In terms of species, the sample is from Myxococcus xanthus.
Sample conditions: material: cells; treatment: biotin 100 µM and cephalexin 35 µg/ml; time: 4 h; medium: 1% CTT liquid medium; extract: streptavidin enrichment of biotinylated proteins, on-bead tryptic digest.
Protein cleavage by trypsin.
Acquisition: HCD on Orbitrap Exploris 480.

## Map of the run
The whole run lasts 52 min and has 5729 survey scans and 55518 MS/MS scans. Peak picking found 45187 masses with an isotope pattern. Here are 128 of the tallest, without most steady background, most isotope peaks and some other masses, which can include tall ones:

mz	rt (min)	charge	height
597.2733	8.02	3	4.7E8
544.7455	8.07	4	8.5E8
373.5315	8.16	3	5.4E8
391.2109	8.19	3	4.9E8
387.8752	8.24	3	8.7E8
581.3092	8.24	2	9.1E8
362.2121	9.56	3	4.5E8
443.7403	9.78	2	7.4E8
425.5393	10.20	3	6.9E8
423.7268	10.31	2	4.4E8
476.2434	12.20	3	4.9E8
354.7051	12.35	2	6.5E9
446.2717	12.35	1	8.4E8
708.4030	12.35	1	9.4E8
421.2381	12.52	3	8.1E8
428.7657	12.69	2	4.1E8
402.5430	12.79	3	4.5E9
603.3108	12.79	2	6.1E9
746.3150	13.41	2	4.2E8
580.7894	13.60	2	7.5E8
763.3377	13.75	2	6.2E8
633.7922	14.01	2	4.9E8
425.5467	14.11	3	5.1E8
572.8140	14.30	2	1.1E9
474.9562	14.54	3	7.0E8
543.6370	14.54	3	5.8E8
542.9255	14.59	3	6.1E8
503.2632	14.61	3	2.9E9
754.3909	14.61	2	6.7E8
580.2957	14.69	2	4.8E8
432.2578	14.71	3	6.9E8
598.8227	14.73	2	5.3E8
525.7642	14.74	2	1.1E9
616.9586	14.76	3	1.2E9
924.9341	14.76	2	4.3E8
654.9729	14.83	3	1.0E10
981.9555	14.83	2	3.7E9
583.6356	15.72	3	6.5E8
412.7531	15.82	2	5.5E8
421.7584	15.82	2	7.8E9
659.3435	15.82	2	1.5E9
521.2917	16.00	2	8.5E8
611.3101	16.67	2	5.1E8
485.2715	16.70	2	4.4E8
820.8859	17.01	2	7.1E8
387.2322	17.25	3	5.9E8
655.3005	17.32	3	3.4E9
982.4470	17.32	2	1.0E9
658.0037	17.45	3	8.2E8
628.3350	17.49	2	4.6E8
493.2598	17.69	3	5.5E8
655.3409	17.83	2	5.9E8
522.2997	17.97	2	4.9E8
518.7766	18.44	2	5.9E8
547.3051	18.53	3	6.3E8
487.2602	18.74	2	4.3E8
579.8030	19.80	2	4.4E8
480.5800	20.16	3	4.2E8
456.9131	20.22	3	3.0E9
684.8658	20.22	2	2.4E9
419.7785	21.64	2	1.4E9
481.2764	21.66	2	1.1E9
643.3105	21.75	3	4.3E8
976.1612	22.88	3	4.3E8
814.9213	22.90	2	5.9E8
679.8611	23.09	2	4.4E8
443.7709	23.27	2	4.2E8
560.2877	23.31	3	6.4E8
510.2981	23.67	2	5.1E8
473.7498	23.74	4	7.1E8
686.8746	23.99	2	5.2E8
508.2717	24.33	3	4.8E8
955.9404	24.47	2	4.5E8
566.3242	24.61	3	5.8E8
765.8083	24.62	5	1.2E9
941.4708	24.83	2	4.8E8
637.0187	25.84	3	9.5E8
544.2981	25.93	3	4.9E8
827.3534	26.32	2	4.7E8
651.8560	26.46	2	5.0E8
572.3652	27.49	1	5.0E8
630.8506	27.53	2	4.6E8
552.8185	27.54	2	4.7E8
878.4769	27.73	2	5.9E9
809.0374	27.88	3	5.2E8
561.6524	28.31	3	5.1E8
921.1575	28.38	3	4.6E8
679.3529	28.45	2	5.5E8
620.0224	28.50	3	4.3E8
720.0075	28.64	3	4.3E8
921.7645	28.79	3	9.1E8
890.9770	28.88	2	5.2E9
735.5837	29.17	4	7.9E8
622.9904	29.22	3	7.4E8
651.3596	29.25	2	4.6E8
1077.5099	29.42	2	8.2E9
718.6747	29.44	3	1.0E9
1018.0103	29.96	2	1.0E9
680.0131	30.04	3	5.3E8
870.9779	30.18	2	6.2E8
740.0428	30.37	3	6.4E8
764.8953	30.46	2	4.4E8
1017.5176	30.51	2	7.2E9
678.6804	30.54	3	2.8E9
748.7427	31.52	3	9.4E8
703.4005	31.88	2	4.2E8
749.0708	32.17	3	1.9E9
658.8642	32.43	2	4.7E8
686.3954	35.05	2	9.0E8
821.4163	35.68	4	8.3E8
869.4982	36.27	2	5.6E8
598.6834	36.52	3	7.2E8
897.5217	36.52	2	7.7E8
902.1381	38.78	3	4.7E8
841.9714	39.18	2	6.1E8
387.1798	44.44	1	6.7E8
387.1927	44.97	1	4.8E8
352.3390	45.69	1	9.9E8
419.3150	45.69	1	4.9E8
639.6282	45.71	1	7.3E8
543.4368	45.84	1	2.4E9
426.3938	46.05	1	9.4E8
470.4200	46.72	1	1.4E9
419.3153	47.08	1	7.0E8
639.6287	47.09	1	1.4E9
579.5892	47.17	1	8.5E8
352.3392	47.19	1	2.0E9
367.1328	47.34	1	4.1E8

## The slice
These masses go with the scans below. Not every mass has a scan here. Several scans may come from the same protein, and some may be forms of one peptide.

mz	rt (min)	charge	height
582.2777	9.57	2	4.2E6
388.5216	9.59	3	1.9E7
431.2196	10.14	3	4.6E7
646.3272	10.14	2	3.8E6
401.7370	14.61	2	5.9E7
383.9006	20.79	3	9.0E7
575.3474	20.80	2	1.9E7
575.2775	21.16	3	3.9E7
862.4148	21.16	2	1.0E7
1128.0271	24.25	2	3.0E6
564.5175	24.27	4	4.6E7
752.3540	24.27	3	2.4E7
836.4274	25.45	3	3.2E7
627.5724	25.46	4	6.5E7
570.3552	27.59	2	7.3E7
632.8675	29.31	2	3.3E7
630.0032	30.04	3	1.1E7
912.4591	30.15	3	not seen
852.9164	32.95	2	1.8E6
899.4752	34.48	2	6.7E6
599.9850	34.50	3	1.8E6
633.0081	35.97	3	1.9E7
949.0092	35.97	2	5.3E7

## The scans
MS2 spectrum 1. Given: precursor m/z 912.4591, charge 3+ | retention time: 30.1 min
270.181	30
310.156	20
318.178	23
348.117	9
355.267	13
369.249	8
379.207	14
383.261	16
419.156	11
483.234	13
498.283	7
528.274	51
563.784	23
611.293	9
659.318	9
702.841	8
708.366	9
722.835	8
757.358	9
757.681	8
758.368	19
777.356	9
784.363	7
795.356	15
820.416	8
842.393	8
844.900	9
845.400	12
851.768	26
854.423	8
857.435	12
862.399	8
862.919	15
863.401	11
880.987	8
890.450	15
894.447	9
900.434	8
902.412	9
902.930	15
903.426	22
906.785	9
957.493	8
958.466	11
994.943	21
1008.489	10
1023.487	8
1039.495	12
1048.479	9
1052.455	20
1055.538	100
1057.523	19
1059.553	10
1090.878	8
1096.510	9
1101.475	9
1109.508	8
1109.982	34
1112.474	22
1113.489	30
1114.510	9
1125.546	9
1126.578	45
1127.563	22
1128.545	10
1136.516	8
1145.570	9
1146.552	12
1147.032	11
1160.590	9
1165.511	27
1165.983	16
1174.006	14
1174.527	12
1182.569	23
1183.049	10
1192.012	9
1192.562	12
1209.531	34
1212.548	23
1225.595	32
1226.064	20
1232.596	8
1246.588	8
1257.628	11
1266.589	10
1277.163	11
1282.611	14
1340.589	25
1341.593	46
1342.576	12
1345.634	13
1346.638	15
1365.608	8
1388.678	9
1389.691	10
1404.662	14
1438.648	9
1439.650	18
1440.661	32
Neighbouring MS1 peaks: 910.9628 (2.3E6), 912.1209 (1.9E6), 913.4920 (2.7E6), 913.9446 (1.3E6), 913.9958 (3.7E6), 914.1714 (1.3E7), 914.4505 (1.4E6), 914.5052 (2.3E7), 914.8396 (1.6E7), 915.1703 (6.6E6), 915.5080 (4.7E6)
Ranking:
#1 VALSGDLK[+226.0776]DGYYVAPTVFQGHNR with an M+2 precursor (prob. 0.90)
Fragment assignments: y9 1055.538, y9²⁺ 528.274, y10 1126.578, y20²⁺ 1225.595, b10 1182.569, y10²⁺ 563.784, y6 758.368, b11+i 1346.638, y4 483.234, b11 1345.634, y7 857.435, y16²⁺ 1039.495, y8 958.466, y12+i 1389.691, b20-H2O²⁺ 1145.570, y12 1388.678, b9 1125.546, y5 611.293, y15²⁺ 862.399

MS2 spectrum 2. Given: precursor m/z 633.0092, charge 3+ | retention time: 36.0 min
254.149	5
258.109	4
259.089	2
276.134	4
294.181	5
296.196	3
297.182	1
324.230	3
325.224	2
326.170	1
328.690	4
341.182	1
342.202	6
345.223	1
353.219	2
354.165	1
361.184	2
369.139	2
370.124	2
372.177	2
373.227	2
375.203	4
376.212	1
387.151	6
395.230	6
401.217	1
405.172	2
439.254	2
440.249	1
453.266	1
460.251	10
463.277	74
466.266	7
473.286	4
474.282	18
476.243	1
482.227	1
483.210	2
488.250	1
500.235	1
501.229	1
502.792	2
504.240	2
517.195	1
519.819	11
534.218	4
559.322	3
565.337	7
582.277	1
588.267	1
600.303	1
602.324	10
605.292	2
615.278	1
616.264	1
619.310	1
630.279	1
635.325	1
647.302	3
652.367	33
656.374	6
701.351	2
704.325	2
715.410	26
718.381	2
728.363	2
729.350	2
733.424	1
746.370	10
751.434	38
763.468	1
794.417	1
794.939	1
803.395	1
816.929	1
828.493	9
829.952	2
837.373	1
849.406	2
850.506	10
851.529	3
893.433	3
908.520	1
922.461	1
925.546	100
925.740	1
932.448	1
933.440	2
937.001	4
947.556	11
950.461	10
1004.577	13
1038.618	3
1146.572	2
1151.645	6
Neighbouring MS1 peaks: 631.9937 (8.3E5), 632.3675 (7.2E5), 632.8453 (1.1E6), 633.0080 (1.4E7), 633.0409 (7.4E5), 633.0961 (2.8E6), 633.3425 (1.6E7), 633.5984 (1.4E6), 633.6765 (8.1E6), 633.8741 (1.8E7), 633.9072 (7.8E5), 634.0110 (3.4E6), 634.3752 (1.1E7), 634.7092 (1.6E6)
Ranking:
#1 VFQEEIFGPVVSVATFK (prob. 0.99)
Fragment assignments: y7 751.434, y6 652.367, y9²⁺ 474.282, y10 1004.577, y9 947.556, y8 850.506, b6 746.370, b8 950.461, y4 466.266, y5 565.337, int QEE 387.151, y11 1151.645, y3 395.230, int GPV 254.149, y2 294.181, int FQEE 534.218, b3 375.203, int PVV 296.196, b7 893.433, b4 504.240, int EEI 372.177, y10²⁺ 502.792, b6-H2O 728.363, a6 718.381, int QEE-H2O 369.139, int GPVV 353.219, b6-NH3 729.350, b10 1146.572, b8-NH3 933.440, y15-H2O²⁺ 816.929, int QEEI 500.235, b5-H2O 615.278, a8 922.461, y7-H2O 733.424, b8-H2O 932.448, b5-NH3 616.264, int FGPV 401.217, int EEI-H2O 354.165
Looks chimeric with: DLLPILEQVAR (2+), giving b3 342.202, y3 345.223, b4 439.254, y4 473.286, y5 602.324, y6 715.410, y7 828.493, y8 925.546

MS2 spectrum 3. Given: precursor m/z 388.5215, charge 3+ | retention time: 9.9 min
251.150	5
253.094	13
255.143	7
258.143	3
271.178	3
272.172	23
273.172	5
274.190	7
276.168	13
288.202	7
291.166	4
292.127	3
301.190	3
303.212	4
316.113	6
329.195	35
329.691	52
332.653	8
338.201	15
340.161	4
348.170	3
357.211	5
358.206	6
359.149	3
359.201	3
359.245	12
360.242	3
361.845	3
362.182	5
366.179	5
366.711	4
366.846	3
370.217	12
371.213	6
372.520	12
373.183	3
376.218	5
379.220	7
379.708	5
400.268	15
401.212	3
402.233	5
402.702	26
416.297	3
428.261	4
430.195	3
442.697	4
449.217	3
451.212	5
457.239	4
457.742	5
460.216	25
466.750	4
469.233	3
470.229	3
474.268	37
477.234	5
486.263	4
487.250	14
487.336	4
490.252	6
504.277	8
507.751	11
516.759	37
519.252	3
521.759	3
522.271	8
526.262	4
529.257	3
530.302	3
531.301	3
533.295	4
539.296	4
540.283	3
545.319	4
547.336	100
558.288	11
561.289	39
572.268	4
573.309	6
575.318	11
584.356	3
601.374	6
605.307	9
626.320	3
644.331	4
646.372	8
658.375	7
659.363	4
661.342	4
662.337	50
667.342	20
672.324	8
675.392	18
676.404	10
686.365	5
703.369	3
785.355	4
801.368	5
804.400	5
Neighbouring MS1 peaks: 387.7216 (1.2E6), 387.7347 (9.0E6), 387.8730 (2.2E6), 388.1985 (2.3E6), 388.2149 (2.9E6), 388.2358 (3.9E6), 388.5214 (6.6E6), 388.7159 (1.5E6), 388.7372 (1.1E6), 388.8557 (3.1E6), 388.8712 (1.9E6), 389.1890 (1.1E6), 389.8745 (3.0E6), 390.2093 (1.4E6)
Ranking:
#1 MLDHYQQTK (prob. 0.99)
Fragment assignments: y8²⁺ 516.759, y6²⁺ 402.702, y7²⁺ 460.216, y5 667.342, y4-NH3 487.250, y8-H2O²⁺ 507.751, y4 504.277, y3-H2O 358.206, y7-H2O²⁺ 451.212, y6 804.400, y3 376.218, y4-H2O 486.263

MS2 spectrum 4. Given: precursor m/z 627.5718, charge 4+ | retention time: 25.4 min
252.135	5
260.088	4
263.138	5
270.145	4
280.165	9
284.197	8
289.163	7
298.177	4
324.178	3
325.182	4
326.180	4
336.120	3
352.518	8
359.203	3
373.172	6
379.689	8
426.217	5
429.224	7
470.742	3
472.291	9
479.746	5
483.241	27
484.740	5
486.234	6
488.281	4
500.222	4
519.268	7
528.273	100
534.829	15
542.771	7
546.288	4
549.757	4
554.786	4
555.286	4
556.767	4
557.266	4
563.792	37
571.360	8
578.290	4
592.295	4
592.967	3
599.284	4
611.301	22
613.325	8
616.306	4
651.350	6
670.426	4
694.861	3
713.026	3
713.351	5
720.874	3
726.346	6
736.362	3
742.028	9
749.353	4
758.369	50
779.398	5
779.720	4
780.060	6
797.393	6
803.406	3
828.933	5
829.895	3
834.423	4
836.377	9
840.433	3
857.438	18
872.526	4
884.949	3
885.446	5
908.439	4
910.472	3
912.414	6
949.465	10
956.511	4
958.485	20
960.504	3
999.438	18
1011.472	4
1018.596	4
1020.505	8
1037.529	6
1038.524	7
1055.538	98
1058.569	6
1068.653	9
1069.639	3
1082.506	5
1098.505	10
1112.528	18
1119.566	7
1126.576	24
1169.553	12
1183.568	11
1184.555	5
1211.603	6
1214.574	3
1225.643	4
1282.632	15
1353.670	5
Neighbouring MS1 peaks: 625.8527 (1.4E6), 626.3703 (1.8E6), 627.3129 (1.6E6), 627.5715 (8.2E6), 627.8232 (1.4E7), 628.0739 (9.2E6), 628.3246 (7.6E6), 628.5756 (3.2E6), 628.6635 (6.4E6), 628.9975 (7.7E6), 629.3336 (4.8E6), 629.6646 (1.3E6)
Ranking:
#1 VALSGDLKDGYYVAPTVFQGHNR (prob. 0.99)
Fragment assignments: y9²⁺ 528.273, y9 1055.538, y6 758.369, y10²⁺ 563.792, y4 483.241, y10 1126.576, y5 611.301, y8 958.485, y7 857.438, b12 1282.632, y20³⁺ 742.028, int PTV-H2O 280.165, b3 284.197, y6²⁺ 379.689, y11²⁺ 613.325, y9³⁺ 352.518, y2 289.163, b11 1119.566, y7²⁺ 429.224, y9-H2O²⁺ 519.268, y9-H2O+i 1038.524, y9-H2O 1037.529, y21³⁺+i 780.060, int LSGD 373.172, y3 426.217, int YV 263.138, y8²⁺ 479.746, int APT-H2O 252.135, int SGD 260.088, y11 1225.643, int APT 270.145, y10-H2O²⁺+i 555.286, y10-H2O²⁺ 554.786, y21³⁺ 779.720, b10 956.511, int PTV 298.177, y12²⁺ 694.861, y19³⁺ 713.026, y8-H2O²⁺ 470.742, int DGY 336.120, y22³⁺ 803.406

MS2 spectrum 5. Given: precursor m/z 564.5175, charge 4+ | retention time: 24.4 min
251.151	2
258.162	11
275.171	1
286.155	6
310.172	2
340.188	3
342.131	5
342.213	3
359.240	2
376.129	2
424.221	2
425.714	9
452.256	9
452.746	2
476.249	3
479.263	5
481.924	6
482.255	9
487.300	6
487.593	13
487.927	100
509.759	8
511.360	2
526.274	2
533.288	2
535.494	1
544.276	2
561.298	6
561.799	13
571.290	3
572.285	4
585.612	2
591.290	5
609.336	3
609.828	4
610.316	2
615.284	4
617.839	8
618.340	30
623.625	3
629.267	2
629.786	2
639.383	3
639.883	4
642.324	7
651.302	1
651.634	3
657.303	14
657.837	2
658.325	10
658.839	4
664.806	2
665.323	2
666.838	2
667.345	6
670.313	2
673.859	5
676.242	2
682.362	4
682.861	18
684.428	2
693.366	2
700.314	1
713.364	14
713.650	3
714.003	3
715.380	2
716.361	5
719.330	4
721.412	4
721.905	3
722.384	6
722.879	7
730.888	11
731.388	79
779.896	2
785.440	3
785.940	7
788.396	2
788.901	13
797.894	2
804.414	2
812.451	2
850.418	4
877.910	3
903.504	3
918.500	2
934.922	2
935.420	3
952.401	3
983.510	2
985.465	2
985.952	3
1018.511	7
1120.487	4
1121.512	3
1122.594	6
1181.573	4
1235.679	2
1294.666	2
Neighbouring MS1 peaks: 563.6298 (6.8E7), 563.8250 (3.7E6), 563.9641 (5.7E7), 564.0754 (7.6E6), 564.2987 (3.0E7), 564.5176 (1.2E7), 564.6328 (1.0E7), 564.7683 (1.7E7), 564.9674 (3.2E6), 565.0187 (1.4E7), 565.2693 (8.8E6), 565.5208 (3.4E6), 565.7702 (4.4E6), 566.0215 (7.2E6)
Ranking:
#1 VWTNC[+57.0215]YHIYPAHAAFGGYK (prob. 0.99)
Fragment assignments: y7 713.364, y17³⁺ 657.303, a2 258.162, y8²⁺ 425.714, y10²⁺ 509.759, y6 642.324, y10 1018.511, b2 286.155, y13²⁺ 716.361, y11²⁺ 591.290, y18³⁺ 719.330, y11 1181.573, y8 850.418, y16³⁺ 623.625, y5 571.290, y16²⁺+i 935.420, y15²⁺ 877.910, y16²⁺ 934.922, y15³⁺ 585.612, y14²⁺ 797.894, y4 424.221, y17²⁺ 985.465, y12 1294.666, y2 310.172

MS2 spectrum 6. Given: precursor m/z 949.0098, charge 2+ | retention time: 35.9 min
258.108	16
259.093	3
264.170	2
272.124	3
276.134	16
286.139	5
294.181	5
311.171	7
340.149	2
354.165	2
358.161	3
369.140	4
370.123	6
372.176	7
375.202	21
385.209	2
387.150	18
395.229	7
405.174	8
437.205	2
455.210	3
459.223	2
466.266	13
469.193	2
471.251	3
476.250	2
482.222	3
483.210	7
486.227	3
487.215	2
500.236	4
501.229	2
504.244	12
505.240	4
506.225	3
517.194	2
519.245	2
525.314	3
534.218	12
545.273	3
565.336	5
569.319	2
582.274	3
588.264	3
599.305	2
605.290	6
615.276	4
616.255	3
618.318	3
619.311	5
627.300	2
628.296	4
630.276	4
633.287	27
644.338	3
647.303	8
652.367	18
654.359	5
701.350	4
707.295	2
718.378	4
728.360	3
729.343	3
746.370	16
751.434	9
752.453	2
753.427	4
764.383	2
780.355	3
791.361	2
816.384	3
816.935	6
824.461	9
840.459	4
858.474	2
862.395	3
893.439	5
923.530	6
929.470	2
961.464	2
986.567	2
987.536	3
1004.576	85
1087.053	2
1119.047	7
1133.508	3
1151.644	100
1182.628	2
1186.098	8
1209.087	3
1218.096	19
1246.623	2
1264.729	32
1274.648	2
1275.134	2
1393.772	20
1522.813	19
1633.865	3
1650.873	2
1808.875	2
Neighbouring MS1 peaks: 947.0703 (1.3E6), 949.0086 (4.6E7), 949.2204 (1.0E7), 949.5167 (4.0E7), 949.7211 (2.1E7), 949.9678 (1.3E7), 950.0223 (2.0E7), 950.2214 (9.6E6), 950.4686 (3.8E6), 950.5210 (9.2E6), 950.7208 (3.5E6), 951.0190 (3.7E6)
Same neutral mass as scan 2, at another charge and at about the same time. The peaks in common include scan 2's y2, y3, y4, y5, y6, y7, y10 and y11.
Ranking:
#1 VFQEEIFGPVVSVATFK (prob. 0.99)
Fragment assignments: y11 1151.644, y10 1004.576, y12 1264.729, b5 633.287, b3 375.202, y13 1393.772, y14 1522.813, y6 652.367, int QEE 387.150, int QE 258.108, int FQ 276.134, b6 746.370, y4 466.266, b4 504.244, int FQEE 534.218, y7 751.434, int FQE 405.174, y3 395.229, int EEI 372.176, a5 605.290, y15-H2O²⁺ 816.935, y2 294.181, y5 565.336, b7 893.439, a6 718.378, b5-H2O 615.276, int QEEI 500.236, int QEE-H2O 369.140, int EE 259.093, b6-NH3 729.343, b5-NH3 616.255, b6-H2O 728.360, y10-H2O 986.567, int EEI-H2O 354.165, y15 1650.873, b4-NH3 487.215, int EEIF 519.245, a4 476.250
Looks chimeric with: TSEPNVYAVGDIIPTPM[+15.9949]LAHMASAEC[+57.0215]VVAVEHIAGK (4+), giving y5 525.314, b6 628.296, y6 654.359, y7 753.427, b7 791.361, y8 824.461, b8 862.395, y9 923.530, b9 961.464, b11 1133.508, y11 1182.628, y17 1808.875

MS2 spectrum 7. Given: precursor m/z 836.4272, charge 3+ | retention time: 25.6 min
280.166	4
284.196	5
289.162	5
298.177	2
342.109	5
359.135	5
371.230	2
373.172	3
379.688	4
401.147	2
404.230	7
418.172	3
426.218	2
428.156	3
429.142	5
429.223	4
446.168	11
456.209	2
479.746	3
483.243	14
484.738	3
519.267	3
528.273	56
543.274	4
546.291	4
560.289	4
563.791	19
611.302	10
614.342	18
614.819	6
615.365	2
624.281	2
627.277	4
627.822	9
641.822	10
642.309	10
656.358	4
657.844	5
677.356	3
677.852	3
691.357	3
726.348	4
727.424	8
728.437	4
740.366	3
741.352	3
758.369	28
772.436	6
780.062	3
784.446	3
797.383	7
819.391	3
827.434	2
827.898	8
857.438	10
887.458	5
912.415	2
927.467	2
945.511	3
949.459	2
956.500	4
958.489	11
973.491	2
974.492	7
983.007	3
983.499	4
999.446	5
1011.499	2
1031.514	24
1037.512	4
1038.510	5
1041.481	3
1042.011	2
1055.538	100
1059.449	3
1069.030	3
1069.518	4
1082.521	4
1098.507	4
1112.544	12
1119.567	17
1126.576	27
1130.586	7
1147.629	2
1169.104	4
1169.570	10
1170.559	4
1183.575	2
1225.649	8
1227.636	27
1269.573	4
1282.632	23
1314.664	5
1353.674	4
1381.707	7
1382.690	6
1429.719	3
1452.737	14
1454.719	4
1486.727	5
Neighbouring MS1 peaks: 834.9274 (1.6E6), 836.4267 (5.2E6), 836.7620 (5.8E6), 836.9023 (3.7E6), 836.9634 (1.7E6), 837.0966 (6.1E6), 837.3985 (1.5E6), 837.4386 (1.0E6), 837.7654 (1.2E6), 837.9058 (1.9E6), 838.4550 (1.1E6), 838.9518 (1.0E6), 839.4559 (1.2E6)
Same neutral mass as scan 4, at another charge and at about the same time. The peaks in common include that scan's y7²⁺, y8, y8²⁺, y9, y9²⁺, y10, y10²⁺ and y11.
Ranking:
#1 VALSGDLKDGYYVAPTVFQGHNR (prob. 0.99)
Fragment assignments: y9 1055.538, y9²⁺ 528.273, y6 758.369, y10 1126.576, y18-H2O²⁺ 1031.514, b12 1282.632, y10²⁺ 563.791, b11 1119.567, y4 483.243, b14 1452.737, y20²⁺ 1112.544, y8 958.489, y5 611.302, y7 857.438, b12²⁺ 641.822, y11 1225.649, b13 1381.707, y17-NH3²⁺ 974.492, b3 284.196, y2 289.162, y9-NH3 1038.510, int PTV-H2O 280.166, b7 656.358, b6 543.274, b11²⁺ 560.289, b10 956.500, y6²⁺ 379.688, y7²⁺ 429.223, y8²⁺ 479.746, b13²⁺ 691.357, y9-H2O²⁺ 519.267, y19²⁺ 1069.030, y17²⁺ 983.007, int LSGD 373.172, y6-NH3 741.352, b4 371.230, y3 426.218, int PTV 298.177
Looks chimeric with: WGDSPVGSDGTPLWAK (2+), giving b3 359.135, y3 404.230, b4 446.168, y7 772.436, y8 887.458, y11 1130.586, y12 1227.636, b13 1269.573, y13 1314.664, y15 1486.727

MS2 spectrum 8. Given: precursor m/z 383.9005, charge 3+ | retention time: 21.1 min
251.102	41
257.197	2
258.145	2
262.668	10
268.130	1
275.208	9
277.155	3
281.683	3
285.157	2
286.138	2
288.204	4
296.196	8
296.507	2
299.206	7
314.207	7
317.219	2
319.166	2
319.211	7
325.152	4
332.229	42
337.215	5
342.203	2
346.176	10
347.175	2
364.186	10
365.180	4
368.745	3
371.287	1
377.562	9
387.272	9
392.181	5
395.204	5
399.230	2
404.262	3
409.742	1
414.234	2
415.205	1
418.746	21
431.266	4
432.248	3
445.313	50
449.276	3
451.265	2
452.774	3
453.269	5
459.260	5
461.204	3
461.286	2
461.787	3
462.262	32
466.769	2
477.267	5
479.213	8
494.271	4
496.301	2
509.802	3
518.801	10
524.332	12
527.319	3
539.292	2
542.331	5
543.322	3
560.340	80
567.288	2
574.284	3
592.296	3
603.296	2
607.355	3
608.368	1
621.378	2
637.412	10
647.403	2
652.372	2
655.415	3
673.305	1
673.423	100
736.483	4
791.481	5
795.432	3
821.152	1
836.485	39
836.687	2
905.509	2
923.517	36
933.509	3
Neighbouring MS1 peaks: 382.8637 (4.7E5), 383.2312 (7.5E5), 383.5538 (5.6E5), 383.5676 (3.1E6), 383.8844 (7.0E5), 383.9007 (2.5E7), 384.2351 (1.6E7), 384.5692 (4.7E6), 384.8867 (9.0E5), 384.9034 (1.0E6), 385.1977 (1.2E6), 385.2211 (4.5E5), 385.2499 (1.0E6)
Ranking:
#1 ILSYIDIGKK (prob. 0.99)
Fragment assignments: y6 673.423, y5 560.340, y4 445.313, y3 332.229, int SY 251.102, y7 836.485, y8 923.517, y8²⁺ 462.262, y7²⁺ 418.746, y9²⁺ 518.801, int LSY-H2O 346.176, int LSY 364.186, y2 275.208, b3-H2O 296.196, int SYID 479.213, b3 314.207, int IGK 299.206, y5-H2O 542.331, y6²⁺ 337.215, int YID 392.181, b4 477.267, b4-H2O 459.260, y6-H2O 655.415, int YI 277.155, a4 449.276, y9-H2O²⁺ 509.802, int DIGK 414.234, y8-H2O 905.509, int IDI 342.203, y2-H2O 257.197, int DIG 286.138, y7-H2O²⁺ 409.742

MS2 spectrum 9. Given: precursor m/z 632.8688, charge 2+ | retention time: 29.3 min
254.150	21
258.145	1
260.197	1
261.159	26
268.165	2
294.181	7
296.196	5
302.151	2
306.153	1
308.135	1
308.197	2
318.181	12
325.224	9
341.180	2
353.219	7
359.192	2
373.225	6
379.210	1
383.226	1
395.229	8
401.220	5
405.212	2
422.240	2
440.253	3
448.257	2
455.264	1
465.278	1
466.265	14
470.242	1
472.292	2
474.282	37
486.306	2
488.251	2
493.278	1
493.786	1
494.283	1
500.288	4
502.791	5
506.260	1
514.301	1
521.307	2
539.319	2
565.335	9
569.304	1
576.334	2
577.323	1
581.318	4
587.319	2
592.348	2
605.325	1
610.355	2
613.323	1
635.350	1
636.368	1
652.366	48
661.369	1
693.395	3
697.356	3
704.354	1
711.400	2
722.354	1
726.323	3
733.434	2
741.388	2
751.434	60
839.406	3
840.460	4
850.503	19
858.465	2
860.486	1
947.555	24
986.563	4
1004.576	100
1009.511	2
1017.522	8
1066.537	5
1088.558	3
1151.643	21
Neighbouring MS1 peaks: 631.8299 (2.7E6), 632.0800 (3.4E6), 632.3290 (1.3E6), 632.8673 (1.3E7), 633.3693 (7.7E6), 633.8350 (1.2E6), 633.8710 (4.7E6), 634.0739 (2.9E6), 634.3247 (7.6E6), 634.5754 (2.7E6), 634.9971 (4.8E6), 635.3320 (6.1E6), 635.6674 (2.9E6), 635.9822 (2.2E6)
Relative to scan 6, this peptide measures about 632.28 Da lighter. The peaks in common include that scan's y2, y3, y4, y5, y6, y7, y10 and y11. Moved by the same mass: scan 6's b7 to 261.159 (b2 here).
Ranking:
#1 IFGPVVSVATFK (prob. 0.99)
Fragment assignments: y10 1004.576, y7 751.434, y6 652.366, y9²⁺ 474.282, b2 261.159, y9 947.555, y11 1151.643, int GPV 254.150, y8 850.503, y4 466.265, b3 318.181, y5 565.335, y3 395.229, y2 294.181, int GPVV 353.219, int PVV 296.196, y10²⁺ 502.791, int FGPV 401.220, y10-H2O 986.563, int FGP 302.151, int SVAT 359.192, a5 486.306, y4-H2O 448.257, y10-NH3²⁺ 494.283, int PVVS 383.226, int SVA 258.145, y9-H2O²⁺ 465.278, y10-H2O²⁺ 493.786, b5 514.301

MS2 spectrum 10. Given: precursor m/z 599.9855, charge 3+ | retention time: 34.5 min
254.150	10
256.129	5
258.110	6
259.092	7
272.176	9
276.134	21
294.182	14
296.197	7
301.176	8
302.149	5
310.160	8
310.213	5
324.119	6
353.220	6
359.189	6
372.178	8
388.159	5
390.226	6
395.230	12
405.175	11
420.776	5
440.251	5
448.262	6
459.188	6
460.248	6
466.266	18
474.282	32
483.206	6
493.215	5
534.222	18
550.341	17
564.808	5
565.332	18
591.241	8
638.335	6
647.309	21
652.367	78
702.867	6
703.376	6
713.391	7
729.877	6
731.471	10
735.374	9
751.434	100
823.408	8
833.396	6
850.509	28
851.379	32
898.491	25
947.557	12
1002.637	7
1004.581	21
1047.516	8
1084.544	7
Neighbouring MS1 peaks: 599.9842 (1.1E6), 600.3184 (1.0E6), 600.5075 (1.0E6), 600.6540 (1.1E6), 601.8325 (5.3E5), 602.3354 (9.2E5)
Relative to scan 6, this peptide measures about 99.07 Da lighter. The peaks in common include scan 6's y2, y3, y4, y5, y6, y7 and y10. Shifted by that mass: scan 6's b3 to 276.134 (b2 here), b4 to 405.175 (b3 here), b5 to 534.222 (b4 here), b6 to 647.309 (b5 here).
Ranking:
#1 FQEEIFGPVVSVATFK (prob. 0.99)
Fragment assignments: y7 751.434, y6 652.367, y9²⁺ 474.282, y8 850.509, b2 276.134, b5 647.309, y10 1004.581, y5 565.332, y4 466.266, b4 534.222, y2 294.182, y3 395.230, y9 947.557, b3 405.175, int GPV 254.150, int EEI 372.178, b9 1047.516, int PVV 296.197, int EE 259.092, y4-H2O 448.262, b7-H2O 833.396, int QE 258.110, int GPVV 353.220, int FGP 302.149

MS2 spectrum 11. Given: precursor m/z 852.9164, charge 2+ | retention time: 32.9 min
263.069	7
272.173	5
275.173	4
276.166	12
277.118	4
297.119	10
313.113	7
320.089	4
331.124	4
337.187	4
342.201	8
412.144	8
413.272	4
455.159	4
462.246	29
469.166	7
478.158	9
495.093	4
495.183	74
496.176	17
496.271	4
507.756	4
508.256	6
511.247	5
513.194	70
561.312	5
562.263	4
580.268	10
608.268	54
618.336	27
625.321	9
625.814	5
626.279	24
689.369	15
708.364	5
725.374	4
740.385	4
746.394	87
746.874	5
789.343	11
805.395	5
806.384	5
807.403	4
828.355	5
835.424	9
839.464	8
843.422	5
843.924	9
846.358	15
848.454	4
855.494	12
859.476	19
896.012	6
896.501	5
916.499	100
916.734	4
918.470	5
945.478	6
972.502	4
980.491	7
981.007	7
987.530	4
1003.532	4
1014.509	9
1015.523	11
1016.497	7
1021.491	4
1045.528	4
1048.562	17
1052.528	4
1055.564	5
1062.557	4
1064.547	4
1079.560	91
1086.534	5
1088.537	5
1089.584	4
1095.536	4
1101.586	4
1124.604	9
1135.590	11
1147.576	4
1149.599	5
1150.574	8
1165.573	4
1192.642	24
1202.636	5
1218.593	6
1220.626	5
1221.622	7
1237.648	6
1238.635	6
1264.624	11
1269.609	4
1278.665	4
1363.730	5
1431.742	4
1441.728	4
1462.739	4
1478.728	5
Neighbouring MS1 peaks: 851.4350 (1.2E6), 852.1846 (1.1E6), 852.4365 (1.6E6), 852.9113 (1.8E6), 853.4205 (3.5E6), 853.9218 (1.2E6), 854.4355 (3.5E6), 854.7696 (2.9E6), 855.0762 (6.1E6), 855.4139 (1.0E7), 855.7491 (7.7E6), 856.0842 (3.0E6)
Ranking:
#1 [-17.0265]-QANDTLYGLGAGVWTR (prob. 0.99)
Fragment assignments: y9 916.499, y10 1079.560, y7 746.394, b5-H2O 495.183, b5 513.194, b6-H2O 608.268, y3 462.246, y5 618.336, b6 626.279, y11 1192.642, y8 859.476, y6 689.369, b8 846.358, y2 276.166, b7 789.343, b3 297.119, prec-H2O²⁺ 843.924, b4 412.144, int NDT-H2O 313.113, b8-H2O 828.355, y4 561.312, int NDT 331.124

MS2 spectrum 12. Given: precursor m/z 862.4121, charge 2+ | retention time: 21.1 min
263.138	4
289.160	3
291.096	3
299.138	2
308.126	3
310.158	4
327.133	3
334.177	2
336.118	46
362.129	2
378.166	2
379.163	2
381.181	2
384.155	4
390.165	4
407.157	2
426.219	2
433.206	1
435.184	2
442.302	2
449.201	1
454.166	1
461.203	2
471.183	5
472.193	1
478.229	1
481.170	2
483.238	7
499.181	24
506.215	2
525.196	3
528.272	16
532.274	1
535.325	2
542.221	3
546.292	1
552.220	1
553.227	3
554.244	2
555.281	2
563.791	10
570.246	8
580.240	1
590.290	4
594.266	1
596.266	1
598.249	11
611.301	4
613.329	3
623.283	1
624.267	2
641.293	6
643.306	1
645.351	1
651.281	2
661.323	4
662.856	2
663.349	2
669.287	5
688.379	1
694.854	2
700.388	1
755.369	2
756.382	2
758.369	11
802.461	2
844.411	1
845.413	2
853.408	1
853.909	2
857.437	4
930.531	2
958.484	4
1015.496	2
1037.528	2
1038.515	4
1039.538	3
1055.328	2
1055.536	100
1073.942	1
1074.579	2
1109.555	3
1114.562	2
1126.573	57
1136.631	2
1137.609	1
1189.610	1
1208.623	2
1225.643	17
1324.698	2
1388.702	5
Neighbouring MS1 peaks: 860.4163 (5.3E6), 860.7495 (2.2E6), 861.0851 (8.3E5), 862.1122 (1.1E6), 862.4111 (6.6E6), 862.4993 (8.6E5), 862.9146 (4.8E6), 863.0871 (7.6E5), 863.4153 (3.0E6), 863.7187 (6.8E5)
Relative to scan 4, the neutral mass is about 783.45 Da lighter. Shared peaks include that scan's y8, y9, y9²⁺, y10, y10²⁺, y11, y11²⁺ and y12²⁺. Shifted by that mass: that scan's b11 to 336.118 (b3 here), b12 to 499.181 (b4 here).
Ranking:
#1 DGYYVAPTVFQGHNR (prob. 0.99)
Fragment assignments: y9 1055.536, y10 1126.573, b3 336.118, b4 499.181, y11 1225.643, y9²⁺ 528.272, b5 598.249, y6 758.369, y10²⁺ 563.791, y4 483.238, a6 641.293, a4 471.183, b6 669.287, y12 1388.702, y9-NH3 1038.515, y5 611.301, int GYY 384.155, int YV 263.138, y8 958.484, y7 857.437, y10-NH3 1109.555, y11²⁺ 613.329, y2 289.160, a3 308.126, int YY 327.133, y12²⁺ 694.854, y3 426.219, int YVA 334.177, int YY-CO 299.138, b4-H2O 481.170, prec-H2O²⁺+i 853.909, y11-NH3 1208.623, y10-NH3²⁺ 555.281, y9-H2O 1037.528, b6-H2O 651.281, b5-H2O 580.240, prec-H2O²⁺ 853.408

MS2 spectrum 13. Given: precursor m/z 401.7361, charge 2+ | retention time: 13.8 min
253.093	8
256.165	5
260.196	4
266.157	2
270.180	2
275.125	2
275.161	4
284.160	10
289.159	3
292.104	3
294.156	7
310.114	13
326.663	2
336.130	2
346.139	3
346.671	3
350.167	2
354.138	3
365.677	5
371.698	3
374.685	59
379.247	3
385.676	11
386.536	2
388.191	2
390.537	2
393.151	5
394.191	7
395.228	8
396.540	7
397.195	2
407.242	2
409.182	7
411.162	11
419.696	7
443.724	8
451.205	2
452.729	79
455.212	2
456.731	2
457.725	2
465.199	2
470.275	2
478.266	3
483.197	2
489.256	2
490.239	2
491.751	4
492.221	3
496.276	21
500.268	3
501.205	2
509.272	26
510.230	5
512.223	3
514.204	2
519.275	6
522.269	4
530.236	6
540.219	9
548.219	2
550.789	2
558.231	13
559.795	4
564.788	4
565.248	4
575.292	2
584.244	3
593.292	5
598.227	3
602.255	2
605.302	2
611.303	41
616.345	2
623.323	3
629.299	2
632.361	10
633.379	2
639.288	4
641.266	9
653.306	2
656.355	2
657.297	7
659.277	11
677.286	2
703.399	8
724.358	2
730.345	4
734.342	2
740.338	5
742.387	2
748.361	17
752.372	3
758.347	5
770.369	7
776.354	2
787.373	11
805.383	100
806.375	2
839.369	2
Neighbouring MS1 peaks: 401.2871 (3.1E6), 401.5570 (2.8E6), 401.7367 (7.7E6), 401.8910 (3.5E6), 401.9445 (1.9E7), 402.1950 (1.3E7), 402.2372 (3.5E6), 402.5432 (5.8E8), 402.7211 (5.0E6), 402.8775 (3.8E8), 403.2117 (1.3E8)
Ranking:
#1 VALSGDLK (prob. 0.90)
Fragment assignments: y6 632.361, y7 703.399, y5 519.275, y2 260.196, b7 656.355
Looks chimeric with: STLVGHDTFTK (3+), giving y3 395.228, y4 496.276, y5 611.303, y6 748.361, y7 805.383

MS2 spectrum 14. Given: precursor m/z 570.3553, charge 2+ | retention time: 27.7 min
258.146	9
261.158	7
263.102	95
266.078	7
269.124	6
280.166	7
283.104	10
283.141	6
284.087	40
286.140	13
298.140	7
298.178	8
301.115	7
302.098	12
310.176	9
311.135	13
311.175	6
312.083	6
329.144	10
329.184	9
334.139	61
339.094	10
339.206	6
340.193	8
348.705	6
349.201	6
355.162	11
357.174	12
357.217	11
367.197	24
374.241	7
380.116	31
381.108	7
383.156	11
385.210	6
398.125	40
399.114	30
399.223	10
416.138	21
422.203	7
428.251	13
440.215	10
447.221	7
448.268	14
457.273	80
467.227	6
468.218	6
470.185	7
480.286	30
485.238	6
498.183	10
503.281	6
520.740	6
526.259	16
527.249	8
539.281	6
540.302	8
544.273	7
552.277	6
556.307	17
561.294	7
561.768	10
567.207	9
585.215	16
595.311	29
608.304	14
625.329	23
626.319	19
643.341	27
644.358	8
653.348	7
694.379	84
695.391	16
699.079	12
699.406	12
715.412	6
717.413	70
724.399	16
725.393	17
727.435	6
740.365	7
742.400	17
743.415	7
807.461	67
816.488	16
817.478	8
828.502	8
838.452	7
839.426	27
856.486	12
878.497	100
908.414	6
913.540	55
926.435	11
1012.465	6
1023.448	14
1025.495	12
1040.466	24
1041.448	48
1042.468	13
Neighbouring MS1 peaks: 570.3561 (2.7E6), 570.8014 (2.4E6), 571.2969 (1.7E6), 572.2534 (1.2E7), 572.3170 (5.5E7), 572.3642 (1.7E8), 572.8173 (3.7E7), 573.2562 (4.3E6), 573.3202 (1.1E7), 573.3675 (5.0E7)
Ranking:
#1 LIPVTLELGGK (prob. 0.99)
Fragment assignments: y9²⁺ 457.273, y7 717.413, y9 913.540, y8 816.488, y9-H2O²⁺ 448.268, y7-H2O 699.406, y4-NH3 357.217, y3 261.158, y4 374.241, y5 503.281

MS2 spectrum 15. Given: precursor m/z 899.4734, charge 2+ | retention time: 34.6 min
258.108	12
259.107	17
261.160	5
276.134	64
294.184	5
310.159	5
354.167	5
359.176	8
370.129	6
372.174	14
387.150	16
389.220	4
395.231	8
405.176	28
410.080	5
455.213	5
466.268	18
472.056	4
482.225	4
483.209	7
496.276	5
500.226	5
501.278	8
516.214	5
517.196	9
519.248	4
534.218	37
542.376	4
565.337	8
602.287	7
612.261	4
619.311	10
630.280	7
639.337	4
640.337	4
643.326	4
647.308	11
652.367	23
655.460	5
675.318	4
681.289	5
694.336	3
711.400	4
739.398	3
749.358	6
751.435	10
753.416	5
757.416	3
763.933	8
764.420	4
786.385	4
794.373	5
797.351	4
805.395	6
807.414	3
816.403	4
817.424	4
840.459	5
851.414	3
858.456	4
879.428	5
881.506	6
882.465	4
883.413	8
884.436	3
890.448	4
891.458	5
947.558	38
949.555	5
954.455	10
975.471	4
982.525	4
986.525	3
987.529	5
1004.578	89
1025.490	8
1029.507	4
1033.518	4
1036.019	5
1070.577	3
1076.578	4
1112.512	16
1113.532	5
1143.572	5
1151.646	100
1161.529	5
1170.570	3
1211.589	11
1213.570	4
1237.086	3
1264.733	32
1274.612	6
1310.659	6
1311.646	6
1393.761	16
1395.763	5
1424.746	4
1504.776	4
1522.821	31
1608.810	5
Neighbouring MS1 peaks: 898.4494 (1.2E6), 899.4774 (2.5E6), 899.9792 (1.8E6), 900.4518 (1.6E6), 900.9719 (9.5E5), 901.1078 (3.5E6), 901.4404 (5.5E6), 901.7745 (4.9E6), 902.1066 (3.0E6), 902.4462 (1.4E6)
The same neutral mass as scan 10, at another charge and at about the same time. Shared peaks include that scan's y2, y3, y4, y5, y6, y7, y9 and y10.
Ranking:
#1 FQEEIFGPVVSVATFK (prob. 0.99)
Fragment assignments: y11 1151.646, y10 1004.578, b2 276.134, y9 947.558, b4 534.218, y12 1264.733, y14 1522.821, b3 405.176, y6 652.367, y4 466.268, b2-NH3 259.107, int QEE 387.150, y13 1393.761, int QE 258.108, b5 647.308, y7 751.435, a5 619.311, b4-NH3 517.196, y5 565.337, y3 395.231, b5-NH3 630.280, b4-H2O 516.214, y2 294.184, int IF 261.160, b6 794.373, b9-H2O 1029.507, b14 1504.776, y15-NH3²⁺ 817.424, int EEIF 519.248

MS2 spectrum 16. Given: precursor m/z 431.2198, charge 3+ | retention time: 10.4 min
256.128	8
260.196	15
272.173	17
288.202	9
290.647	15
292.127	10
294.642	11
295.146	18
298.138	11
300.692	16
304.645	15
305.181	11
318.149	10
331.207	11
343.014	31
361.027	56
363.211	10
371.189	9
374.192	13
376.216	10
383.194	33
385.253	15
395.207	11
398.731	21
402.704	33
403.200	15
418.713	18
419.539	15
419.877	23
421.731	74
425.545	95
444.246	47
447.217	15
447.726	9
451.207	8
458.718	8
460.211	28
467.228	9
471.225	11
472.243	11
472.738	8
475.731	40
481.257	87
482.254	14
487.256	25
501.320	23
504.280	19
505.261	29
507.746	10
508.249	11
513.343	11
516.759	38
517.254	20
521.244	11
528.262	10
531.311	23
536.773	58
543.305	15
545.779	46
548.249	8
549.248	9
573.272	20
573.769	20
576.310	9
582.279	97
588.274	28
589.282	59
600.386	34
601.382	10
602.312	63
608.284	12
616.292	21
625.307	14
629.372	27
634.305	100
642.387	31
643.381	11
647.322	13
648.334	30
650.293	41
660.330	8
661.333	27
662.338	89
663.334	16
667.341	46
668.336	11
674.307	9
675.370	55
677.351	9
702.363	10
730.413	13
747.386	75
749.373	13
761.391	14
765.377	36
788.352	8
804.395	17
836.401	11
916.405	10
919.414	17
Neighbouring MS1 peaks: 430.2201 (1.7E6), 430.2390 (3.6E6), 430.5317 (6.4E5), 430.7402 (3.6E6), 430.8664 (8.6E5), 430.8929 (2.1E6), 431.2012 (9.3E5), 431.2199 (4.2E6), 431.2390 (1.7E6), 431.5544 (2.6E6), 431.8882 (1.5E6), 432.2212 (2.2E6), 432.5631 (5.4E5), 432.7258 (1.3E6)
Compared with scan 3, the neutral mass is about 128.09 Da heavier. Shared peaks include that scan's y3, y4, y5, y6, y6²⁺, y7²⁺ and y8²⁺.
Ranking:
#1 KMLDHYQQTK (prob. 0.99)
Fragment assignments: y9²⁺ 582.279, prec-NH3³⁺ 425.545, y5 667.341, y8²⁺ 516.759, y6²⁺ 402.704, y7²⁺ 460.211, y4-NH3 487.256, y9-NH3²⁺ 573.769, b9²⁺ 573.272, y4 504.280, y7 919.414, y6 804.395, b5-NH3²⁺ 304.645, b5 625.307, b5-NH3 608.284, y8-NH3²⁺ 508.249, b4-NH3 471.225, y8-H2O²⁺ 507.746, y3 376.216, b7²⁺ 458.718, y7-H2O²⁺ 451.207

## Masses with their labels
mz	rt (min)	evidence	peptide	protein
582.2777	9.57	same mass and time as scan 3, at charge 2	MLDHYQQTK	Aldehyde dehydrogenase family protein (Q1D2C8)
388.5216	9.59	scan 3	MLDHYQQTK	Aldehyde dehydrogenase family protein (Q1D2C8)
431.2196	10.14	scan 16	KMLDHYQQTK	Aldehyde dehydrogenase family protein (Q1D2C8)
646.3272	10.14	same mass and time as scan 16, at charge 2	KMLDHYQQTK	Aldehyde dehydrogenase family protein (Q1D2C8)
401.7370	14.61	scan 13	VALSGDLK	Aldehyde dehydrogenase family protein (Q1D2C8)
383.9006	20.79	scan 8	ILSYIDIGKK	Aldehyde dehydrogenase family protein (Q1D2C8)
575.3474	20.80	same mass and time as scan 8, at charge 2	ILSYIDIGKK	Aldehyde dehydrogenase family protein (Q1D2C8)
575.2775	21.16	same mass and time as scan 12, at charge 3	DGYYVAPTVFQGHNR	Aldehyde dehydrogenase family protein (Q1D2C8)
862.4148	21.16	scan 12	DGYYVAPTVFQGHNR	Aldehyde dehydrogenase family protein (Q1D2C8)
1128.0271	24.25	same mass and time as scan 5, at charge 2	VWTNC[+57.0215]YHIYPAHAAFGGYK	Aldehyde dehydrogenase family protein (Q1D2C8)
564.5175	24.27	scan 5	VWTNC[+57.0215]YHIYPAHAAFGGYK	Aldehyde dehydrogenase family protein (Q1D2C8)
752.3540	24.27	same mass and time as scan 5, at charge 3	VWTNC[+57.0215]YHIYPAHAAFGGYK	Aldehyde dehydrogenase family protein (Q1D2C8)
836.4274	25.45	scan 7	VALSGDLKDGYYVAPTVFQGHNR	Aldehyde dehydrogenase family protein (Q1D2C8)
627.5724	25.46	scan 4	VALSGDLKDGYYVAPTVFQGHNR	Aldehyde dehydrogenase family protein (Q1D2C8)
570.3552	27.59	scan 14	LIPVTLELGGK	Aldehyde dehydrogenase family protein (Q1D2C8)
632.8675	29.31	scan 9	IFGPVVSVATFK	Aldehyde dehydrogenase family protein (Q1D2C8)
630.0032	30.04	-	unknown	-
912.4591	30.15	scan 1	VALSGDLK[+226.0776]DGYYVAPTVFQGHNR with an M+2 precursor	Aldehyde dehydrogenase family protein (Q1D2C8)
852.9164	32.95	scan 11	[-17.0265]-QANDTLYGLGAGVWTR	Aldehyde dehydrogenase family protein (Q1D2C8)
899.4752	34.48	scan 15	FQEEIFGPVVSVATFK	Aldehyde dehydrogenase family protein (Q1D2C8)
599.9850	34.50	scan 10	FQEEIFGPVVSVATFK	Aldehyde dehydrogenase family protein (Q1D2C8)
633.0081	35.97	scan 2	VFQEEIFGPVVSVATFK	Aldehyde dehydrogenase family protein (Q1D2C8)
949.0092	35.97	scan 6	VFQEEIFGPVVSVATFK	Aldehyde dehydrogenase family protein (Q1D2C8)

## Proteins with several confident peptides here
- Scans 1, 2, 3, 4, 5, 6, 7, 8, 9, 10, 11, 12, 13, 14, 15 and 16: 12 peptides of Aldehyde dehydrogenase family protein (MXAN_5040, Q1D2C8). These scans cover residues 256-266, 352-361, 373-395, 398-414, 422-437, 454-472 and 483-492 of its 506 residues.